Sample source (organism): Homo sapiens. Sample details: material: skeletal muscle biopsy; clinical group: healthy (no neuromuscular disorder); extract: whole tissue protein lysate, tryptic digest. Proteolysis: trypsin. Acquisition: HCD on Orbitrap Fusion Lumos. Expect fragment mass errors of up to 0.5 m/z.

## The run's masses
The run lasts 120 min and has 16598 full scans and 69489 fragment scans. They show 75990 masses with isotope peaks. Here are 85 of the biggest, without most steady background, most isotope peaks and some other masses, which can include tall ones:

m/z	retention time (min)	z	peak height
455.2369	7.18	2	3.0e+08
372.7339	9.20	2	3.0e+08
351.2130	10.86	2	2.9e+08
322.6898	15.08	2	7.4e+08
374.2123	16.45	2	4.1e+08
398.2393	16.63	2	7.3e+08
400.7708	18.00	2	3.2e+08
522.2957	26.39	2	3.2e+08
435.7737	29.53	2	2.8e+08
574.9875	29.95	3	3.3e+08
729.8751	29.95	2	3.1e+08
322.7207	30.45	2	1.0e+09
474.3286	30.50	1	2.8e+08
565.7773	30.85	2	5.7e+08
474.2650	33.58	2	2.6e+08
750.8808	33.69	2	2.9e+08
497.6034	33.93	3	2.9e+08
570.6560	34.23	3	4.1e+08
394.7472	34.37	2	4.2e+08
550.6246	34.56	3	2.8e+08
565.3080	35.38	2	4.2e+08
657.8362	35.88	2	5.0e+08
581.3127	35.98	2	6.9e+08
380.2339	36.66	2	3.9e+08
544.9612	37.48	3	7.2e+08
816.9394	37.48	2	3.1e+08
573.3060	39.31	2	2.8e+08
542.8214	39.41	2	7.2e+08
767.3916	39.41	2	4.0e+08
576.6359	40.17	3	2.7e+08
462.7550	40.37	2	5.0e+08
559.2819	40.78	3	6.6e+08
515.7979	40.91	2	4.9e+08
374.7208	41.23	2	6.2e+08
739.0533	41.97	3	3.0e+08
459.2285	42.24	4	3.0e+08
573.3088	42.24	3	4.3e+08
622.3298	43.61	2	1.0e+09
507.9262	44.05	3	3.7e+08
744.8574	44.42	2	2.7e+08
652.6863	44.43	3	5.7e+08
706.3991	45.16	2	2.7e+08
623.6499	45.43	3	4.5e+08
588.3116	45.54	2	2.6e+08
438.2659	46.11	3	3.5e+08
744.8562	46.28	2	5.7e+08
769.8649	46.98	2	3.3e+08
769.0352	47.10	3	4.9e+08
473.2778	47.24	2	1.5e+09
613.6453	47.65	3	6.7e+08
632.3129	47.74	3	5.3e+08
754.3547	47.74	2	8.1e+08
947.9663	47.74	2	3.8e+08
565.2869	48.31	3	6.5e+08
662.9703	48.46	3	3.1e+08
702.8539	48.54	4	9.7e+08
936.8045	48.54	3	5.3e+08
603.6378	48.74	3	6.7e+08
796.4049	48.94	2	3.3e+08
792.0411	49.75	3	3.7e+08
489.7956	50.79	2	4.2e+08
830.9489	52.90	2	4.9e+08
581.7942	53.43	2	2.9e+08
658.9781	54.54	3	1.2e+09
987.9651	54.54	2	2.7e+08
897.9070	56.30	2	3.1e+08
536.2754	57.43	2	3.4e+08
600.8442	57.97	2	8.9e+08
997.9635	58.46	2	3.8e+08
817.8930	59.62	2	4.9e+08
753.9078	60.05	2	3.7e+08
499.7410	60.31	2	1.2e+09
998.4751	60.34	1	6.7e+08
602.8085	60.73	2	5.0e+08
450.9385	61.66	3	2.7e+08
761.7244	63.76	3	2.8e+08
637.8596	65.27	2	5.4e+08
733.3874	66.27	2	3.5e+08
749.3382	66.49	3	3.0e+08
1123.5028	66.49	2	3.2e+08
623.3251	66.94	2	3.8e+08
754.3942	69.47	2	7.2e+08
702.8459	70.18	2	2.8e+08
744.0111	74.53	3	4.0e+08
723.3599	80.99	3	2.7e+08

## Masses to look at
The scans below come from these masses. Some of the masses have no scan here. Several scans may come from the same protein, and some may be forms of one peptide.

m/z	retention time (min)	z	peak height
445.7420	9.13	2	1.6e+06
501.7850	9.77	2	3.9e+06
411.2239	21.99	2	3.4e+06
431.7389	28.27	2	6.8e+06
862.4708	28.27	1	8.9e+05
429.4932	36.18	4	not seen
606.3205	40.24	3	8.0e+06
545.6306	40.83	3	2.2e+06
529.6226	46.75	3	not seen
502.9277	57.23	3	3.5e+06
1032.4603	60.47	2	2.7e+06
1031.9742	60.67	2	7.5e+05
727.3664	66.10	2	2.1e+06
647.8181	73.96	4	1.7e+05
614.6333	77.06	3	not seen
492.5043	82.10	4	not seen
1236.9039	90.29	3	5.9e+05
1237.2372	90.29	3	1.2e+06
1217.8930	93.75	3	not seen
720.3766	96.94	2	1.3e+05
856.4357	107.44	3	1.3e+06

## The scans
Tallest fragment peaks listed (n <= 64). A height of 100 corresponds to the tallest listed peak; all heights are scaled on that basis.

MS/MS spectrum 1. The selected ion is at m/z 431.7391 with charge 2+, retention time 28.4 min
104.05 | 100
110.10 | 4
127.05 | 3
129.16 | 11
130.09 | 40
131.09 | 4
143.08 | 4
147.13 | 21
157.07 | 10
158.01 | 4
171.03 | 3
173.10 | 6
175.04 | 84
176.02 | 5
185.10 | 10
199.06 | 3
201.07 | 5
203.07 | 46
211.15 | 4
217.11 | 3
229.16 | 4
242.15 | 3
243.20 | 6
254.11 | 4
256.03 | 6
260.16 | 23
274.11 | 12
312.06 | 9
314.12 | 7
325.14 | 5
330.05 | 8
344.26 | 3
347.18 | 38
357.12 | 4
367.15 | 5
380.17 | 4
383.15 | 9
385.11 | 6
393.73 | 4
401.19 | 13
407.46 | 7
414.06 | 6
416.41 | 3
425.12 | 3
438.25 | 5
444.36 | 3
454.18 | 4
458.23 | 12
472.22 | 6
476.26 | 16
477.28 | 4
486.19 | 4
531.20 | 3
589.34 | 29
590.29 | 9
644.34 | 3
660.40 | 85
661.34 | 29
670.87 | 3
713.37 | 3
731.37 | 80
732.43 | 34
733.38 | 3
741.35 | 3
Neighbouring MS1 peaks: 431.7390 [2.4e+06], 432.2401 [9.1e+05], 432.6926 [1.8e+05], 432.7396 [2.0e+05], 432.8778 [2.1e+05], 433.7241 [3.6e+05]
Call: MAALESLK
Reliability: near certain
From: Myomesin-1 (MYOM1, P52179)
Fragment assignments: y1+ +K 147.13; y2+ +L 260.16; y3+ +S 347.18; y4+ +E 476.26; y5+ +L 589.34; y6+ +A 660.40; y7+ +A 731.37; b2+ +MA 203.07; b3+ +A 274.11; y1-H2O+ 129.16; y1-NH3+ 130.09; y2-H2O+ 242.15; y2-NH3+ 243.20; y4-H2O+ 458.23; y7-H2O+ 713.37; b2-H2O+ 185.10; b3-H2O+ 256.03; a2+ 175.04; y4+ isotope 477.28; y5+ isotope 590.29; y6+ isotope 661.34; y7+ isotope 732.43

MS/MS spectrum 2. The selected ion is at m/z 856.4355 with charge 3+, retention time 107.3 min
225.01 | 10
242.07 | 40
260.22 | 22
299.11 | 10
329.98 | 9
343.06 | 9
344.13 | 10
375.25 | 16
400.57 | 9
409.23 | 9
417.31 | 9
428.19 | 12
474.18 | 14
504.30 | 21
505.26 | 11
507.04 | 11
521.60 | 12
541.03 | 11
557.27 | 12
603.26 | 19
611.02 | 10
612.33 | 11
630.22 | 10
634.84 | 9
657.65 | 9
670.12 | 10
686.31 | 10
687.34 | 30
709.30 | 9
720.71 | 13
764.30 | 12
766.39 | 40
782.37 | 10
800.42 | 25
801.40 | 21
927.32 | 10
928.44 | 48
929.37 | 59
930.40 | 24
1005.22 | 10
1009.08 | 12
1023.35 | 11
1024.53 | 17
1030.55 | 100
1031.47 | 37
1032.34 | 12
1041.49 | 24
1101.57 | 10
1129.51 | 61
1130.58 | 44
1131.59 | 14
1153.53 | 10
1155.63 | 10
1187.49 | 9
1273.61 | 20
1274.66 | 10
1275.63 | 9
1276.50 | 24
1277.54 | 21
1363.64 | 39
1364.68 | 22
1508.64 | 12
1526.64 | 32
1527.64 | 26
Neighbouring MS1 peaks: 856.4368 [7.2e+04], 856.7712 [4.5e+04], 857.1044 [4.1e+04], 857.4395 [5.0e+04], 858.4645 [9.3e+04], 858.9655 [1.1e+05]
Call: IQSTAEGIQLYSFVTYYVEDLK
Reliability: near certain
From: Myomesin-1 (MYOM1, P52179)
Fragment assignments: y2+ +LK 260.22; y3+ +D 375.25; y4+ +E 504.30; y5+ +V 603.26; y6+ +Y 766.39; y7+ +Y 929.37; y8+ +T 1030.55; y9+ +V 1129.51; y10+ +F 1276.50; y11+ +S 1363.64; y12+ +Y 1526.64; y12++ 764.30; b2+ +IQ 242.07; b6+ 630.22; b7+ +G 687.34; b8+ +I 800.42; b9+ +Q 928.44; b10+ +L 1041.49; b2-NH3+ 225.01; b6-H2O+ 612.33; b8-H2O+ 782.37; b10-NH3+ 1024.53; b12-H2O+ 1273.61; y7+ isotope 930.40; y8+ isotope 1031.47; y9+ isotope 1130.58; b12-H2O+ isotope 1274.66; y10+ isotope 1277.54; y11+ isotope 1364.68; y12+ isotope 1527.64

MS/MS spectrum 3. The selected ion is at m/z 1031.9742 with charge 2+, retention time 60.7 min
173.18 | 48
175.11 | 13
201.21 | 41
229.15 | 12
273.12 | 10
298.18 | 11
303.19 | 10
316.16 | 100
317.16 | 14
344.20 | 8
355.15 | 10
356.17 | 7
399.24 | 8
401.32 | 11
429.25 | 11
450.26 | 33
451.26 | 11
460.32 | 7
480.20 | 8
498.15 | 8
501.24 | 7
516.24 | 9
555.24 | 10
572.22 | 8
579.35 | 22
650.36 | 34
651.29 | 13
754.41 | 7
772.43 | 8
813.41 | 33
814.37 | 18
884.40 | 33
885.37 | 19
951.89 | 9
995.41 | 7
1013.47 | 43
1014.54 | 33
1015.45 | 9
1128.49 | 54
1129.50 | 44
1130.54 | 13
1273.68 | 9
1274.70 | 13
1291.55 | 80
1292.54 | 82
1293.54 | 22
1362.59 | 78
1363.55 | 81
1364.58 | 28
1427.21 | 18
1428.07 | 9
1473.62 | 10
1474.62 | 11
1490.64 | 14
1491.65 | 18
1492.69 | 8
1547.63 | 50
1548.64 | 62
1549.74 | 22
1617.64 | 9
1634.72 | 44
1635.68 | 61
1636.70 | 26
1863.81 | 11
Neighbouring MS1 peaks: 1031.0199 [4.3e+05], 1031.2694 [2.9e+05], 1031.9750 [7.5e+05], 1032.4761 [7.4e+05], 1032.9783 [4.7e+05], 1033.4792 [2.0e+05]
Call: TVDLSGQAYDEAYAEFQR
Reliability: near certain
From: Myomesin-1 (MYOM1, P52179)
Fragment assignments: y1+ +R 175.11; y2+ +Q 303.19; y3+ +F 450.26; y4+ +E 579.35; y5+ +A 650.36; y6+ +Y 813.41; y7+ +A 884.40; y8+ +E 1013.47; y9+ +D 1128.49; y10+ +Y 1291.55; y11+ +A 1362.59; y12+ +Q 1490.64; y13+ +G 1547.63; y14+ +S 1634.72; b2+ +TV 201.21; b3+ +D 316.16; b4+ +L 429.25; b5+ +S 516.24; b8+ +GQA 772.43; y8-H2O+ 995.41; y12-NH3+ 1473.62; y14-NH3+ 1617.64; b3-H2O+ 298.18; b5-H2O+ 498.15; b6-H2O+ 555.24; b8-H2O+ 754.41; a2+ 173.18; a4+ 401.32; y3+ isotope 451.26; y5+ isotope 651.29; y6+ isotope 814.37; y7+ isotope 885.37; y8+ isotope 1014.54; y9+ isotope 1129.50; y10+ isotope 1292.54; y11+ isotope 1363.55; y12-NH3+ isotope 1474.62

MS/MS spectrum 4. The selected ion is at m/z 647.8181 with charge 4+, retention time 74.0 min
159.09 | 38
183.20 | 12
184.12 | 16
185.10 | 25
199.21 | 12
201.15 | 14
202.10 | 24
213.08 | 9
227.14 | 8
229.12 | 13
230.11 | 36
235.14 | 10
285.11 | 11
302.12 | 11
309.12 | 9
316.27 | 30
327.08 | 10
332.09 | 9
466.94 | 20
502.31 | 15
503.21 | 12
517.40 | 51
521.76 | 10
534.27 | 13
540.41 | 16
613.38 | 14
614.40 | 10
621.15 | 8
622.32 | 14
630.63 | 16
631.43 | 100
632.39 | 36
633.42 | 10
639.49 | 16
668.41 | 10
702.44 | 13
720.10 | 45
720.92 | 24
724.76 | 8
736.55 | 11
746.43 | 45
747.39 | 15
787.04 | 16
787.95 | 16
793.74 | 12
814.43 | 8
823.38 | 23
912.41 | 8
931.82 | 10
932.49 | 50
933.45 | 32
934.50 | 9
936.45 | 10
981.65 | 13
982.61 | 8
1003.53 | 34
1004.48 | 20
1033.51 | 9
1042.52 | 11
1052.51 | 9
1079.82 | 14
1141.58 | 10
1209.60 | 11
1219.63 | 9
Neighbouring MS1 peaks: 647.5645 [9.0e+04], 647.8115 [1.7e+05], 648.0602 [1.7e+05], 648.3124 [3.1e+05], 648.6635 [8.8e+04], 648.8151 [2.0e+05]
Call: (pyro)-QGPHFVEYLSWEVTGEC(cam)NVLLK
Reliability: very likely
From: Myomesin-1 (MYOM1, P52179)
Fragment assignments: y6+ 746.43; y8+ +GE 932.49; y8++ 466.94; y9+ +T 1033.51; y9++ 517.40; y11++ +EV 631.43; y12++ +W 724.76; b4++ 202.10; b10+ 1141.58; b12-H2O++ 720.10; imm W 159.09; y6+ isotope 747.39; y8+ isotope 933.45

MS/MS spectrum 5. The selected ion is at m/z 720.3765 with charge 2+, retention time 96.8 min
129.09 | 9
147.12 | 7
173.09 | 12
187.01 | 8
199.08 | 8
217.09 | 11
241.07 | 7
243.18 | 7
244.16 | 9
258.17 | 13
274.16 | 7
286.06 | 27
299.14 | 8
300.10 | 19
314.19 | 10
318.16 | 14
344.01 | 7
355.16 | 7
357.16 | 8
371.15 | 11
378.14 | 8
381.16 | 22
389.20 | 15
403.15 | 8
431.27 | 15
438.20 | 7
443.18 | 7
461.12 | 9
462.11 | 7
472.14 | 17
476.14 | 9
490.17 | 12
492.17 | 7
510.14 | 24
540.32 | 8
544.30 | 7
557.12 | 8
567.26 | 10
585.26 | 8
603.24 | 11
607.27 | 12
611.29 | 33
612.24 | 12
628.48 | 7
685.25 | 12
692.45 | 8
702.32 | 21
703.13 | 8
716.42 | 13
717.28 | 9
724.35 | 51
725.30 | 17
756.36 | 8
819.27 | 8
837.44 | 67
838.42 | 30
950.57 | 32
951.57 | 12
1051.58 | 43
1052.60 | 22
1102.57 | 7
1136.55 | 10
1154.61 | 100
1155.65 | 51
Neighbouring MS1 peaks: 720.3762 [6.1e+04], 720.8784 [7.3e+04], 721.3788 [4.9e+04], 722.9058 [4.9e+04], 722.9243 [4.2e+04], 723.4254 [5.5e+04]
Call: DGICTLLITEFSK
Reliability: near certain
From: Myomesin-1 (MYOM1, P52179)
Fragment assignments: y1+ +K 147.12; y3+ +FS 381.16; y4+ +E 510.14; y5+ +T 611.29; y6+ +I 724.35; y7+ +L 837.44; y8+ +L 950.57; y9+ +T 1051.58; y10+ +C 1154.61; b2+ +DG 173.09; b3+ +I 286.06; b4+ +C 389.20; b5+ +T 490.17; b6+ +L 603.24; b7+ +L 716.42; y1-H2O+ 129.09; y2-NH3+ 217.09; y4-H2O+ 492.17; y10-H2O+ 1136.55; b4-H2O+ 371.15; b5-H2O+ 472.14; b6-H2O+ 585.26; a3+ 258.17; y5+ isotope 612.24; y6+ isotope 725.30; y7+ isotope 838.42; y8+ isotope 951.57; y9+ isotope 1052.60; y10+ isotope 1155.65

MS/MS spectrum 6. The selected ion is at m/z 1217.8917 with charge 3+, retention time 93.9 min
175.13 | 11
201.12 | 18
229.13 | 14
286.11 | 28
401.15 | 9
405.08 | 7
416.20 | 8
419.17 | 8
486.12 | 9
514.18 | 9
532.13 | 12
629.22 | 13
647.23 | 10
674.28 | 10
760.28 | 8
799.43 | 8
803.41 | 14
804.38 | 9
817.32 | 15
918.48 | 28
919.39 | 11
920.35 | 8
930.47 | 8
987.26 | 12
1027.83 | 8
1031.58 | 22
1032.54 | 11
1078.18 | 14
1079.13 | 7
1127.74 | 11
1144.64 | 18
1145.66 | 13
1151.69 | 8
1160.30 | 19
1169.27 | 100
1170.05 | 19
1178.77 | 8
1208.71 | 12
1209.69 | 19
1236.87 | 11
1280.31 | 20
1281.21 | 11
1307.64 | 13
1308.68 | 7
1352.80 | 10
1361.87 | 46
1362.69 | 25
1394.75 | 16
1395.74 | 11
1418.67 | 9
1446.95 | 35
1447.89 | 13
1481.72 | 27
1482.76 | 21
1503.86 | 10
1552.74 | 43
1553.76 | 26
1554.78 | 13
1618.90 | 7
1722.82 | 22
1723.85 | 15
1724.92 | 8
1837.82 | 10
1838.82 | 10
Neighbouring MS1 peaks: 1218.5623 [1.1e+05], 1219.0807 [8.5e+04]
Call: DLGMDDLGIYSCDVTDTDGIASSYLIDEEELKR
Reliability: near certain
From: Myomesin-1 (MYOM1, P52179)
Fragment assignments: y1+ +R 175.13; y3+ +LK 416.20; y5+ +EE 674.28; y6+ +E 803.41; y7+ +D 918.48; y8+ +I 1031.58; y9+ +L 1144.64; y10+ +Y 1307.64; y11+ +S 1394.75; y12+ +S 1481.72; y13+ +A 1552.74; y15+ +GI 1722.82; y16+ +D 1837.82; y18++ +DT 1027.83; y19++ +T 1078.18; y20++ +V 1127.74; y22++ +CD 1236.87; y23++ +S 1280.31; y24++ +Y 1361.87; y26++ +GI 1446.95; b2+ +DL 229.13; b3+ +G 286.11; b5+ +MD 532.13; b6+ +D 647.23; b7+ +L 760.28; b8+ +G 817.32; b9+ +I 930.47; y24-H2O++ 1352.80; b5-H2O+ 514.18; b6-H2O+ 629.22; a2+ 201.12; y6+ isotope 804.38; y8+ isotope 1032.54; y9+ isotope 1145.66; y10+ isotope 1308.68; y11+ isotope 1395.74; y12+ isotope 1482.76; y13+ isotope 1553.76; y15+ isotope 1723.85; y16+ isotope 1838.82

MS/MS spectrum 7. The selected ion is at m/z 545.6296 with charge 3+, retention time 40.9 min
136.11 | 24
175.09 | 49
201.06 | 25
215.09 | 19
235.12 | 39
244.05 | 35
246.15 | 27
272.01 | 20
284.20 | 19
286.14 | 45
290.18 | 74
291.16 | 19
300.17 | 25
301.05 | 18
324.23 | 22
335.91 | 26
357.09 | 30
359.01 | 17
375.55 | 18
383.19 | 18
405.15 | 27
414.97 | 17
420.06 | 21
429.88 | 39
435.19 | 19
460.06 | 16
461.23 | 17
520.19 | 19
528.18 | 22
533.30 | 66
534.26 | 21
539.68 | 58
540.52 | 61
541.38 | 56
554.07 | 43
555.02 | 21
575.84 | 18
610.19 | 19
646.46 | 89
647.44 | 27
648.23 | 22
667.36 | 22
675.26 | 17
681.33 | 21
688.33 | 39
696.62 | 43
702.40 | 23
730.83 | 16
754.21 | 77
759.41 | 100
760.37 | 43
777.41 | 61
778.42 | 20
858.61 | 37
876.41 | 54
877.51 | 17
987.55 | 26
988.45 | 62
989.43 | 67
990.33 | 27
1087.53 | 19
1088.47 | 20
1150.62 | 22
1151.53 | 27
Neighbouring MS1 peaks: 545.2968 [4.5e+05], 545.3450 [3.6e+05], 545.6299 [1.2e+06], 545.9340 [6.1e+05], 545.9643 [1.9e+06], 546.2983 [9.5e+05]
Call: KDAGIYEVILKDDR
Reliability: near certain
From: Myomesin-1 (MYOM1, P52179)
Fragment assignments: y1+ +R 175.09; y2+ +D 290.18; y3+ +D 405.15; y4+ +K 533.30; y5+ +L 646.46; y6+ +I 759.41; y7+ +V 858.61; y7++ 429.88; y8+ +E 987.55; y9+ +Y 1150.62; y9++ 575.84; y12++ +AGI 696.62; y13++ +D 754.21; b2+ +KD 244.05; b7+ 777.41; b8+ +V 876.41; b9+ +I 989.43; b13++ 730.83; p-H2O+++ 539.68; imm Y 136.11; y4+ isotope 534.26; y5+ isotope 647.44; y6+ isotope 760.37; b7+ isotope 778.42; b8+ isotope 877.51; b9+ isotope 990.33

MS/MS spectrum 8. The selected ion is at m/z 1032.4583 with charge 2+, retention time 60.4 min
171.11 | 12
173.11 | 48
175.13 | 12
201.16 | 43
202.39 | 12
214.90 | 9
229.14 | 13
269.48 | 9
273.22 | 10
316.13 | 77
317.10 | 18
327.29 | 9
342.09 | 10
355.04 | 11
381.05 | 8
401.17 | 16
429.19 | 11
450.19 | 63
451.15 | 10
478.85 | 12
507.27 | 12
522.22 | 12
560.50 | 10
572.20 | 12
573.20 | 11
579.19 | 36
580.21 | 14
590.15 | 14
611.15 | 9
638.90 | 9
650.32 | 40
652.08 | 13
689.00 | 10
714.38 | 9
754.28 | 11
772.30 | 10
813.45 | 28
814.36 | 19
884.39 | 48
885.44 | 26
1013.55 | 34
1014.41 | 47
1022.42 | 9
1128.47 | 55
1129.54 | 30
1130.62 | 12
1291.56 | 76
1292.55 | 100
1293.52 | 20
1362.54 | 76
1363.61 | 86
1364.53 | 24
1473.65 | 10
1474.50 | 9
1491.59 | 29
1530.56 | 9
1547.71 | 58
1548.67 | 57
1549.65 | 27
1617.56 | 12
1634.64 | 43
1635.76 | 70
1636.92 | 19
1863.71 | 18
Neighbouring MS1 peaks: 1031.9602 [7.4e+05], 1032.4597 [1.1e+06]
Call: TVDLSGQ(deam)AYDEAYAEFQR
Reliability: toss-up
Could also be: TVDLSGQAYDEAYAEFQR isolated at M+1 [long shot]
From: Myomesin-1 (MYOM1, P52179), if the peptide is right
Fragment assignments under the best match: y1+ +R 175.13; y3+ +FQ 450.19; y4+ +E 579.19; y5+ +A 650.32; y6+ +Y 813.45; y7+ +A 884.39; y8+ +E 1013.55; y9+ +D 1128.47; y10+ +Y 1291.56; y11+ +A 1362.54; y12+ +Q(deam) 1491.59; y13+ +G 1548.67; y14+ +S 1635.76; y16+ +DL 1863.71; b2+ +TV 201.16; b3+ +D 316.13; b4+ +L 429.19; y12-H2O+ 1473.65; y13-H2O+ 1530.56; a2+ 173.11; a4+ 401.17; y3+ isotope 451.15; y4+ isotope 580.21; y6+ isotope 814.36; y7+ isotope 885.44; y9+ isotope 1129.54; y12-H2O+ isotope 1474.50; y13+ isotope 1549.65; y14+ isotope 1636.92

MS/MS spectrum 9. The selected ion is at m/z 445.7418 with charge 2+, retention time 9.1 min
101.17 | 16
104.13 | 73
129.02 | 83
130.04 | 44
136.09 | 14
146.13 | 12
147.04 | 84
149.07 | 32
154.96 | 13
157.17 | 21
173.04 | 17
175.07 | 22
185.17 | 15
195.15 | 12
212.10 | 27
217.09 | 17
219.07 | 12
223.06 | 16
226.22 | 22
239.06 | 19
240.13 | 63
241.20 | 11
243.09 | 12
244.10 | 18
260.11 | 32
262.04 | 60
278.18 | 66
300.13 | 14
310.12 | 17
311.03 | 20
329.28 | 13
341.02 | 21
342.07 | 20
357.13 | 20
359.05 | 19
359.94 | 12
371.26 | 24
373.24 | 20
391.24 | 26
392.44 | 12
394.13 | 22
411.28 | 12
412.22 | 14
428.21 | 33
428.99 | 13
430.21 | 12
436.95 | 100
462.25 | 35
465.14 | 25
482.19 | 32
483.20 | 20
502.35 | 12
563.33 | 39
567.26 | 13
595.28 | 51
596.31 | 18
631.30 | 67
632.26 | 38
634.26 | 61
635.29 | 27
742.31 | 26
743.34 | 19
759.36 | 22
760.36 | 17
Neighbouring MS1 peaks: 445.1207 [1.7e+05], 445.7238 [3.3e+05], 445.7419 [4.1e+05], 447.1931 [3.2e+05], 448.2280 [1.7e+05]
Call: QQATAIMK
Reliability: near certain
From: Myozenin-2 (MYOZ2, Q9NPC6)
Fragment assignments: y1+ +K 147.04; y2+ +M 278.18; y3+ +I 391.24; y4+ +A 462.25; y5+ +T 563.33; y6+ +A 634.26; y1-H2O+ 129.02; y2-H2O+ 260.11; y3-H2O+ 373.24; b2-H2O+ 239.06; b2-NH3+ 240.13; b3-H2O+ 310.12; b3-NH3+ 311.03; b4-H2O+ 411.28; b4-NH3+ 412.22; b5-H2O+ 482.19; b6-H2O+ 595.28; a3+ 300.13; p-H2O++ 436.95; imm M 104.13; y6+ isotope 635.29

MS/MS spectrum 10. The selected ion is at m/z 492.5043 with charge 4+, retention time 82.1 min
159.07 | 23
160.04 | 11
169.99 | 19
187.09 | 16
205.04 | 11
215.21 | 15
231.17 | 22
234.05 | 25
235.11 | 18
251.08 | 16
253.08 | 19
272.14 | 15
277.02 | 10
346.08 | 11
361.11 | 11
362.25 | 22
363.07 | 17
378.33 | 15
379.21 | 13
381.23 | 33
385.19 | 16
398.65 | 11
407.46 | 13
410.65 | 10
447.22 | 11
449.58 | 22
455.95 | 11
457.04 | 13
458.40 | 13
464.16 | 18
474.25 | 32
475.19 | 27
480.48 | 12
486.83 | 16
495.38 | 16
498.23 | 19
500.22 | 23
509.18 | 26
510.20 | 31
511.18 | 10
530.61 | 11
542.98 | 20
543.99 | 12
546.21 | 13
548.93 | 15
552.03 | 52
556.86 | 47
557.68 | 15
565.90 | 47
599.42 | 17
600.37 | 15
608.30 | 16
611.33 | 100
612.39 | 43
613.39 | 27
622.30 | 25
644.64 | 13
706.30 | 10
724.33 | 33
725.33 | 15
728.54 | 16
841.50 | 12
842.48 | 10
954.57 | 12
Against scan 5, the neutral mass is about 527.25 Da heavier. Recurring here: scan 5's y3+, y4+, y5+ and y6+.
Call: HDFKDGICTLLITEFSK
Reliability: near certain
From: Myomesin-1 (MYOM1, P52179)
Fragment assignments: y2+ +SK 234.05; y3+ +F 381.23; y4+ +E 510.20; y5+ +T 611.33; y6+ +I 724.33; b2+ +HD 253.08; b9++ 509.18; b10++ +L 565.90; b11++ +L 622.30; y6-H2O+ 706.30; b10-H2O++ 556.86; a4+ or b9-H2O++ 500.22; y5+ isotope 612.39; y6+ isotope 725.33

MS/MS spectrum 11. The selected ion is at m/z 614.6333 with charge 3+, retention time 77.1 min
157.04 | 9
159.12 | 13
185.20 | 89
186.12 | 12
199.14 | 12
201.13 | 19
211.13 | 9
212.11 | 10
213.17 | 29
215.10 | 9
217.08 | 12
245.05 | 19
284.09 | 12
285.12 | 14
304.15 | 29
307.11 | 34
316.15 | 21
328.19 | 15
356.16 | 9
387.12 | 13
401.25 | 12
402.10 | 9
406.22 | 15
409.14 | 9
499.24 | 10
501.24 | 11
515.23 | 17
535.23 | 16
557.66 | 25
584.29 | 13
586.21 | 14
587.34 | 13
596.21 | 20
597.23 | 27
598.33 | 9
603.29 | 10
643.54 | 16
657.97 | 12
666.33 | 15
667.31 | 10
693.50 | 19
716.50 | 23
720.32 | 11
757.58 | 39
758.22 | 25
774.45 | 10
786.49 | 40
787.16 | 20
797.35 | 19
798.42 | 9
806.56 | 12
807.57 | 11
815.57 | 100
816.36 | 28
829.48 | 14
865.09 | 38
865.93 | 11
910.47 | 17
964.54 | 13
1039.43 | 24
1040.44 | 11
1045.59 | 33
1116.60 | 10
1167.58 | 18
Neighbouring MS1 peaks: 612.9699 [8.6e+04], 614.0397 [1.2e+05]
Call: LVDEAFKELMMEVC(cam)K
Reliability: near certain
From: Myomesin-1 (MYOM1, P52179)
Fragment assignments: y2+ +C(cam)K 307.11; y3+ +V 406.22; y4+ +E 535.23; y5+ +M 666.33; y6+ +M 797.35; y7+ +L 910.47; y8+ +E 1039.43; y9+ +K 1167.58; y9++ 584.29; y10++ +F 657.97; y11++ +A 693.50; y12++ +E 757.58; y13++ +D 815.57; y14++ +V 865.09; b2+ +LV 213.17; b3+ +D 328.19; b9+ 1045.59; a2+ 185.20; y6+ isotope 798.42; y8+ isotope 1040.44

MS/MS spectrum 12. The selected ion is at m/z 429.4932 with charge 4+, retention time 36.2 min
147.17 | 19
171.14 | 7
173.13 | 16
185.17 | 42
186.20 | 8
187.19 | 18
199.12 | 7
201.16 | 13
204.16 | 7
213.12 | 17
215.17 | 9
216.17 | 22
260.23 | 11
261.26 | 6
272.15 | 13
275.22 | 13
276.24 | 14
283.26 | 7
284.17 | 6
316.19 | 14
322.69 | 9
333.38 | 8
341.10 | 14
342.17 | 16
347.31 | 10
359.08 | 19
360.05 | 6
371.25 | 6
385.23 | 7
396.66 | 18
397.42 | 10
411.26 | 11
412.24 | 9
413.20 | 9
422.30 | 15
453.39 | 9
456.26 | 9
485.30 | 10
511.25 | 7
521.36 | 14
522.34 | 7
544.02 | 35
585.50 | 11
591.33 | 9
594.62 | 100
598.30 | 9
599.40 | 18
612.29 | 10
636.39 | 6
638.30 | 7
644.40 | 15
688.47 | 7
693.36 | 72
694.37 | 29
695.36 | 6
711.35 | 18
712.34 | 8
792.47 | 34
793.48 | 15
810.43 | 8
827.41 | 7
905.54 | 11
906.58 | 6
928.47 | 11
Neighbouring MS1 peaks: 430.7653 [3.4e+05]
Call: ATNHSTVVLVGDVFKK
Reliability: near certain
From: Myomesin-1 (MYOM1, P52179)
Fragment assignments: y1+ +K 147.17; y2+ +K 275.22; y3+ +F 422.30; y4+ +V 521.36; y5+ +D 636.39; y6+ +G 693.36; y7+ +V 792.47; y8+ +L 905.54; b2+ +AT 173.13; b5+ +NHS 511.25; b6+ +T 612.29; b7+ +V 711.35; b8+ +V 810.43; b12++ 598.30; y6++ or b7-H2O++ 347.31; y8++ or b9-H2O++ 453.39; b7+ isotope 712.34; y7+ isotope 793.48; y8+ isotope 906.58

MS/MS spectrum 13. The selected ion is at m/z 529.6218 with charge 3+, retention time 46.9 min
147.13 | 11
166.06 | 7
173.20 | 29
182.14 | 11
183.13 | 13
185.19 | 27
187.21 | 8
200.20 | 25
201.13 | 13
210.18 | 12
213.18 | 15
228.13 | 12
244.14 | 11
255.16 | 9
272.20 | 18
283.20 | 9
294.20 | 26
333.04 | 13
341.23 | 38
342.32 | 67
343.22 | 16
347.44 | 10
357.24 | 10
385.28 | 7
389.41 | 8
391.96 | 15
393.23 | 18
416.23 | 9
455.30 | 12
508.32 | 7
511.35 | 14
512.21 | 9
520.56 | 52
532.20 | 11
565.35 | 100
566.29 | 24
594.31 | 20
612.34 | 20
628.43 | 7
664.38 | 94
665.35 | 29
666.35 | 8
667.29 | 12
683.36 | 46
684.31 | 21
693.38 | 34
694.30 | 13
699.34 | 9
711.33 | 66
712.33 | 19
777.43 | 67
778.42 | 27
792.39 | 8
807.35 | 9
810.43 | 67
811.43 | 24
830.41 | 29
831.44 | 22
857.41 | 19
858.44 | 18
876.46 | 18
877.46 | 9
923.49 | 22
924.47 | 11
Compared with scan 12, the neutral mass is about 128.10 Da lighter. The peaks in common include that scan's b2+, b6+, b7+, b8+ and y1+. Shifted by that mass: scan 12's y3+ to 294.20 (y2+ here), y4+ to 393.23 (y3+ here), y5+ to 508.32 (y4+ here), y6+ to 565.35 (y5+ here), y7+ to 664.38 (y6+ here).
Call: ATNHSTVVLVGDVFK
Reliability: near certain
From: Myomesin-1 (MYOM1, P52179)
Fragment assignments: y1+ +K 147.13; y2+ +F 294.20; y3+ +V 393.23; y4+ +D 508.32; y5+ +G 565.35; y5++ 283.20; y6+ +V 664.38; y7+ +L 777.43; y7++ 389.41; y8+ +V 876.46; b2+ +AT 173.20; b6+ 612.34; b7+ +V 711.33; b8+ +V 810.43; b9+ +L 923.49; b6-H2O+ 594.31; b7-H2O+ 693.38; b8-H2O+ 792.39; y5+ isotope 566.29; y6+ isotope 665.35; b7-H2O+ isotope 694.30; b7+ isotope 712.33; y7+ isotope 778.42; b8+ isotope 811.43; y8+ isotope 877.46; b9+ isotope 924.47

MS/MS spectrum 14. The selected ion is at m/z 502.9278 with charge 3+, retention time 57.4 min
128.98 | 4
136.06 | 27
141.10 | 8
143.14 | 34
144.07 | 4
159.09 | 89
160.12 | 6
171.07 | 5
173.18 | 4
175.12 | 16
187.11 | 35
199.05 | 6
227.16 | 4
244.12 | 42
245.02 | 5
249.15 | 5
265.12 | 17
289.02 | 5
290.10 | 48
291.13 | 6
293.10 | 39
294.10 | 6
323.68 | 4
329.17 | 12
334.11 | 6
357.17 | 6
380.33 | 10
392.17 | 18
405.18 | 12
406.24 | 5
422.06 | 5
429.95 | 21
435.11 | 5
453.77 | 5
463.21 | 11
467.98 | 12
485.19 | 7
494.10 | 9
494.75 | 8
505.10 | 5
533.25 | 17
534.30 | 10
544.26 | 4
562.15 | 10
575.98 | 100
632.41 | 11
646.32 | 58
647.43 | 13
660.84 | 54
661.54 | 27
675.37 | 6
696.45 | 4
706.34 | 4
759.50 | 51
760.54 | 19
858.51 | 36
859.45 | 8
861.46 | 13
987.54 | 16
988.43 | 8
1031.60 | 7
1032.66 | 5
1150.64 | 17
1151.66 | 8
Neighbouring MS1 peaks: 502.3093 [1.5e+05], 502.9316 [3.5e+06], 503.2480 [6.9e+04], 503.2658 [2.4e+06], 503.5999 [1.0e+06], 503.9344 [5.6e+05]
Compared with scan 7, the neutral mass is about 128.11 Da lighter. Shared peaks include that scan's y5+, y6+, y7+, y7++, y8+, y9+, y9++ and y12++. Moved by the same mass: scan 7's b9+ to 861.46 (b8+ here).
Call: DAGIYEVILKDDR
Reliability: very likely
From: Myomesin-1 (MYOM1, P52179)
Fragment assignments: y1+ +R 175.12; y2+ +D 290.10; y3+ +D 405.18; y4+ +K 533.25; y5+ +L 646.32; y5++ 323.68; y6+ +I 759.50; y6++ 380.33; y7+ +V 858.51; y7++ 429.95; y8+ +E 987.54; y8++ 494.10; y9+ +Y 1150.64; y9++ 575.98; y10++ +I 632.41; y11++ +G 660.84; y12++ +A 696.45; b2+ +DA 187.11; b3+ +G 244.12; b4+ +I 357.17; b8+ 861.46; a2+ 159.09; a4+ 329.17; imm Y 136.06; y5+ isotope 647.43; y6+ isotope 760.54; y7+ isotope 859.45; y8+ isotope 988.43; y9+ isotope 1151.66

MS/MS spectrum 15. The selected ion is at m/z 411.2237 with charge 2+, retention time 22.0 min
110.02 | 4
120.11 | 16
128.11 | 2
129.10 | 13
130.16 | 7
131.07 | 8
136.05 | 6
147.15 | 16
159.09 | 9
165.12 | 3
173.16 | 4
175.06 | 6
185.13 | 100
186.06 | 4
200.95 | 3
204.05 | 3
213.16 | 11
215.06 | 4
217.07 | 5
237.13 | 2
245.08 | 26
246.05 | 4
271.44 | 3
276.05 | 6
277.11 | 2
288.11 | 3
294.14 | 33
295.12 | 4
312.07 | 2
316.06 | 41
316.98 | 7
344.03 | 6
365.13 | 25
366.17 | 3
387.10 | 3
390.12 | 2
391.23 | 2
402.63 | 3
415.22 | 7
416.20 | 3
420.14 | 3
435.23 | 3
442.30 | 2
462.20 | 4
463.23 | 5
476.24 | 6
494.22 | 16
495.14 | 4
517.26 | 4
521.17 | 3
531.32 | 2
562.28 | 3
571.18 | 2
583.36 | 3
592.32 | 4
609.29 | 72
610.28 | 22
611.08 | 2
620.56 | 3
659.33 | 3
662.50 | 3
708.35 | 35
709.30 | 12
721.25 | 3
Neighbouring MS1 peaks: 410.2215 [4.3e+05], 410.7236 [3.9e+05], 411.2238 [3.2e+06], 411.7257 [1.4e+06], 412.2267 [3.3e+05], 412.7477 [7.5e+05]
Call: LVDEAFK
Reliability: near certain
From: Myomesin-1 (MYOM1, P52179)
Fragment assignments: y1+ +K 147.15; y2+ +F 294.14; y3+ +A 365.13; y4+ +E 494.22; y5+ +D 609.29; y6+ +V 708.35; b2+ +LV 213.16; y1-H2O+ 129.10; y4-H2O+ 476.24; a2+ 185.13; imm F 120.11; y3+ isotope 366.17; y4+ isotope 495.14; y5+ isotope 610.28; y6+ isotope 709.30

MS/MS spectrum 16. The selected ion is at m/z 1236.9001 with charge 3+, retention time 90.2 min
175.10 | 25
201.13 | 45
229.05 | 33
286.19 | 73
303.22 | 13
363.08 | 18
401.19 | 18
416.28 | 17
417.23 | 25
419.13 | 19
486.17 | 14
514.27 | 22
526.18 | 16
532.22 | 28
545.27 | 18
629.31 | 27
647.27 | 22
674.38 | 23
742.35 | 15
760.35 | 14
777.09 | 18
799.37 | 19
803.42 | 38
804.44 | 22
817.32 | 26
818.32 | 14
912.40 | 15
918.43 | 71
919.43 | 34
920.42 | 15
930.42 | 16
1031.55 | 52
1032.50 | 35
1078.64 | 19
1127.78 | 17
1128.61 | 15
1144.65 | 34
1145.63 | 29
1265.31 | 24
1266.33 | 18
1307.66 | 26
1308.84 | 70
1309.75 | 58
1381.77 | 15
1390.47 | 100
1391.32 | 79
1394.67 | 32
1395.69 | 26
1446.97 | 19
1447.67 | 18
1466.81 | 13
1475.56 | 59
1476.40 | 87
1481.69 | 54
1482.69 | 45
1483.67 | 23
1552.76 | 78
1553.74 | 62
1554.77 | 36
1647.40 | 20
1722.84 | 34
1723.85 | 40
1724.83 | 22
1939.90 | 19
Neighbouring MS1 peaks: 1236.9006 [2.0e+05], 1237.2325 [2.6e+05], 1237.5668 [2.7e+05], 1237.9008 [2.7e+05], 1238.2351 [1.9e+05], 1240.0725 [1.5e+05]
Against scan 6, this peptide measures about 57.03 Da heavier. Shared peaks include scan 6's y8+, y9+, y10+, y11+, y12+, y13+, y15+ and y20++. Shifted by that mass, divided by the ion's charge: that scan's y22++ to 1265.31, y23++ to 1308.84, y24++ to 1390.47, y26++ to 1475.56.
Call: DLGMDDLGIYSC(cam)DVTDTDGIASSYLIDEEELKR
Reliability: near certain
From: Myomesin-1 (MYOM1, P52179)
Fragment assignments: y1+ +R 175.10; y2+ +K 303.22; y3+ +L 416.28; y4+ +E 545.27; y5+ +E 674.38; y6+ +E 803.42; y7+ +D 918.43; y8+ +I 1031.55; y9+ +L 1144.65; y10+ +Y 1307.66; y11+ +S 1394.67; y12+ +S 1481.69; y13+ +A 1552.76; y13++ 777.09; y15+ +GI 1722.84; y20++ 1127.78; y22++ +C(cam)D 1265.31; y23++ +S 1308.84; y24++ +Y 1390.47; y25++ +I 1446.97; y26++ +G 1475.56; b2+ +DL 229.05; b3+ +G 286.19; b4+ +M 417.23; b5+ +D 532.22; b6+ +D 647.27; b7+ +L 760.35; b8+ +G 817.32; b9+ +I 930.42; b5-H2O+ 514.27; b6-H2O+ 629.31; b7-H2O+ 742.35; b8-H2O+ 799.37; b9-H2O+ 912.40; a2+ 201.13; y6+ isotope 804.44; b8+ isotope 818.32; y8+ isotope 1032.50; y9+ isotope 1145.63; y11+ isotope 1395.69; y12+ isotope 1482.69; y13+ isotope 1553.74; y15+ isotope 1723.85

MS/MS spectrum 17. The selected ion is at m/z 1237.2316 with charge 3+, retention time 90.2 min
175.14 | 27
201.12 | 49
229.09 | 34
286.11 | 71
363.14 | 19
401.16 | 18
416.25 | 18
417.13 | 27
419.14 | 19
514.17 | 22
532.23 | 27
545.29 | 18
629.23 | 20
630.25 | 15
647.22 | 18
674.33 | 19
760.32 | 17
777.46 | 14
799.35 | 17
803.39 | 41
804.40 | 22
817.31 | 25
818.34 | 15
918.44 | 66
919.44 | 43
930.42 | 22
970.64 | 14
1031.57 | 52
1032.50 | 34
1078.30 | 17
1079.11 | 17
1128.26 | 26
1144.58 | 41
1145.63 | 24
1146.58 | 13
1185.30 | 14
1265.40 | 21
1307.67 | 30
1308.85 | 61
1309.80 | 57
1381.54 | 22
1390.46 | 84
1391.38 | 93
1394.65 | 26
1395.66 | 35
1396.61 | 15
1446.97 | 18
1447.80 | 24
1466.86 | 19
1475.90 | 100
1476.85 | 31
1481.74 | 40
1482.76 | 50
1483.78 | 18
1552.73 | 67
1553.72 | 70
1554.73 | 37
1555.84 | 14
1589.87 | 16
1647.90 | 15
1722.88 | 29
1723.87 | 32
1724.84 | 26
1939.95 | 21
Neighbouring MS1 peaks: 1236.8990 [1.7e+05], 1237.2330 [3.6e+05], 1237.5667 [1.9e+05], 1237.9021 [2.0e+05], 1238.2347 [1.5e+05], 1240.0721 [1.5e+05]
Call: DLGMDDLGIYSC(cam)DVTDTDGIASSYLIDEEELKR isolated at M+1
Reliability: toss-up
From: Myomesin-1 (MYOM1, P52179), if the peptide is right
Fragment assignments: y1+ +R 175.14; y3+ +LK 416.25; y4+ +E 545.29; y5+ +E 674.33; y6+ +E 803.39; y7+ +D 918.44; y8+ +I 1031.57; y9+ +L 1144.58; y10+ +Y 1307.67; y11+ +S 1394.65; y12+ +S 1481.74; y13+ +A 1552.73; y15+ +GI 1722.88; y19++ 1078.30; y21++ +DV 1185.30; y22++ +C(cam) 1265.40; y23++ +S 1308.85; y24++ +Y 1390.46; y25++ +I 1446.97; b2+ +DL 229.09; b3+ +G 286.11; b4+ +M 417.13; b5+ +D 532.23; b6+ +D 647.22; b7+ +L 760.32; b8+ +G 817.31; b9+ +I 930.42; b5-H2O+ 514.17; b6-H2O+ 629.23; b8-H2O+ 799.35; a2+ 201.12; y6+ isotope 804.40; b8+ isotope 818.34; y8+ isotope 1032.50; y9+ isotope 1145.63; y13+ isotope 1553.72; y15+ isotope 1723.87

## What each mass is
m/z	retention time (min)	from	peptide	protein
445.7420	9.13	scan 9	QQATAIMK	MYOZ2
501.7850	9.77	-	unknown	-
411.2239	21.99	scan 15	LVDEAFK	MYOM1
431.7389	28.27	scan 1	MAALESLK	MYOM1
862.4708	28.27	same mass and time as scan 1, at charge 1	MAALESLK	MYOM1
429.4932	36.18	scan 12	ATNHSTVVLVGDVFKK	MYOM1
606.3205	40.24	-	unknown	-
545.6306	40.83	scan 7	KDAGIYEVILKDDR	MYOM1
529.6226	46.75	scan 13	ATNHSTVVLVGDVFK	MYOM1
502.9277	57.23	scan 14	DAGIYEVILKDDR	MYOM1
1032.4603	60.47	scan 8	TVDLSGQ(deam)AYDEAYAEFQR (only a guess)	MYOM1, if the peptide is right
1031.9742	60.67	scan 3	TVDLSGQAYDEAYAEFQR	MYOM1
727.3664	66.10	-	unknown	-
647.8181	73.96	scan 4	(pyro)-QGPHFVEYLSWEVTGEC(cam)NVLLK	MYOM1
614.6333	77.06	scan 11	LVDEAFKELMMEVC(cam)K	MYOM1
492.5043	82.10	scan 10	HDFKDGICTLLITEFSK	MYOM1
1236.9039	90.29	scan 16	DLGMDDLGIYSC(cam)DVTDTDGIASSYLIDEEELKR	MYOM1
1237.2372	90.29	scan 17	DLGMDDLGIYSC(cam)DVTDTDGIASSYLIDEEELKR isolated at M+1 (only a guess)	MYOM1, if the peptide is right
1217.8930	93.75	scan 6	DLGMDDLGIYSCDVTDTDGIASSYLIDEEELKR	MYOM1
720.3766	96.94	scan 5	DGICTLLITEFSK	MYOM1
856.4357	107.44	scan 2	IQSTAEGIQLYSFVTYYVEDLK	MYOM1

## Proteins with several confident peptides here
- Scans 1, 2, 3, 4, 5, 6, 7, 10, 11, 12, 13, 14, 15 and 16: 13 peptides of Myomesin-1 (MYOM1, P52179). These scans cover residues 1199-1231, 1325-1340, 1356-1377, 1404-1434, 1443-1457, 1468-1489, 1543-1560 and 1672-1679 of its 1685 residues. Scans 8 and 17 may belong here too.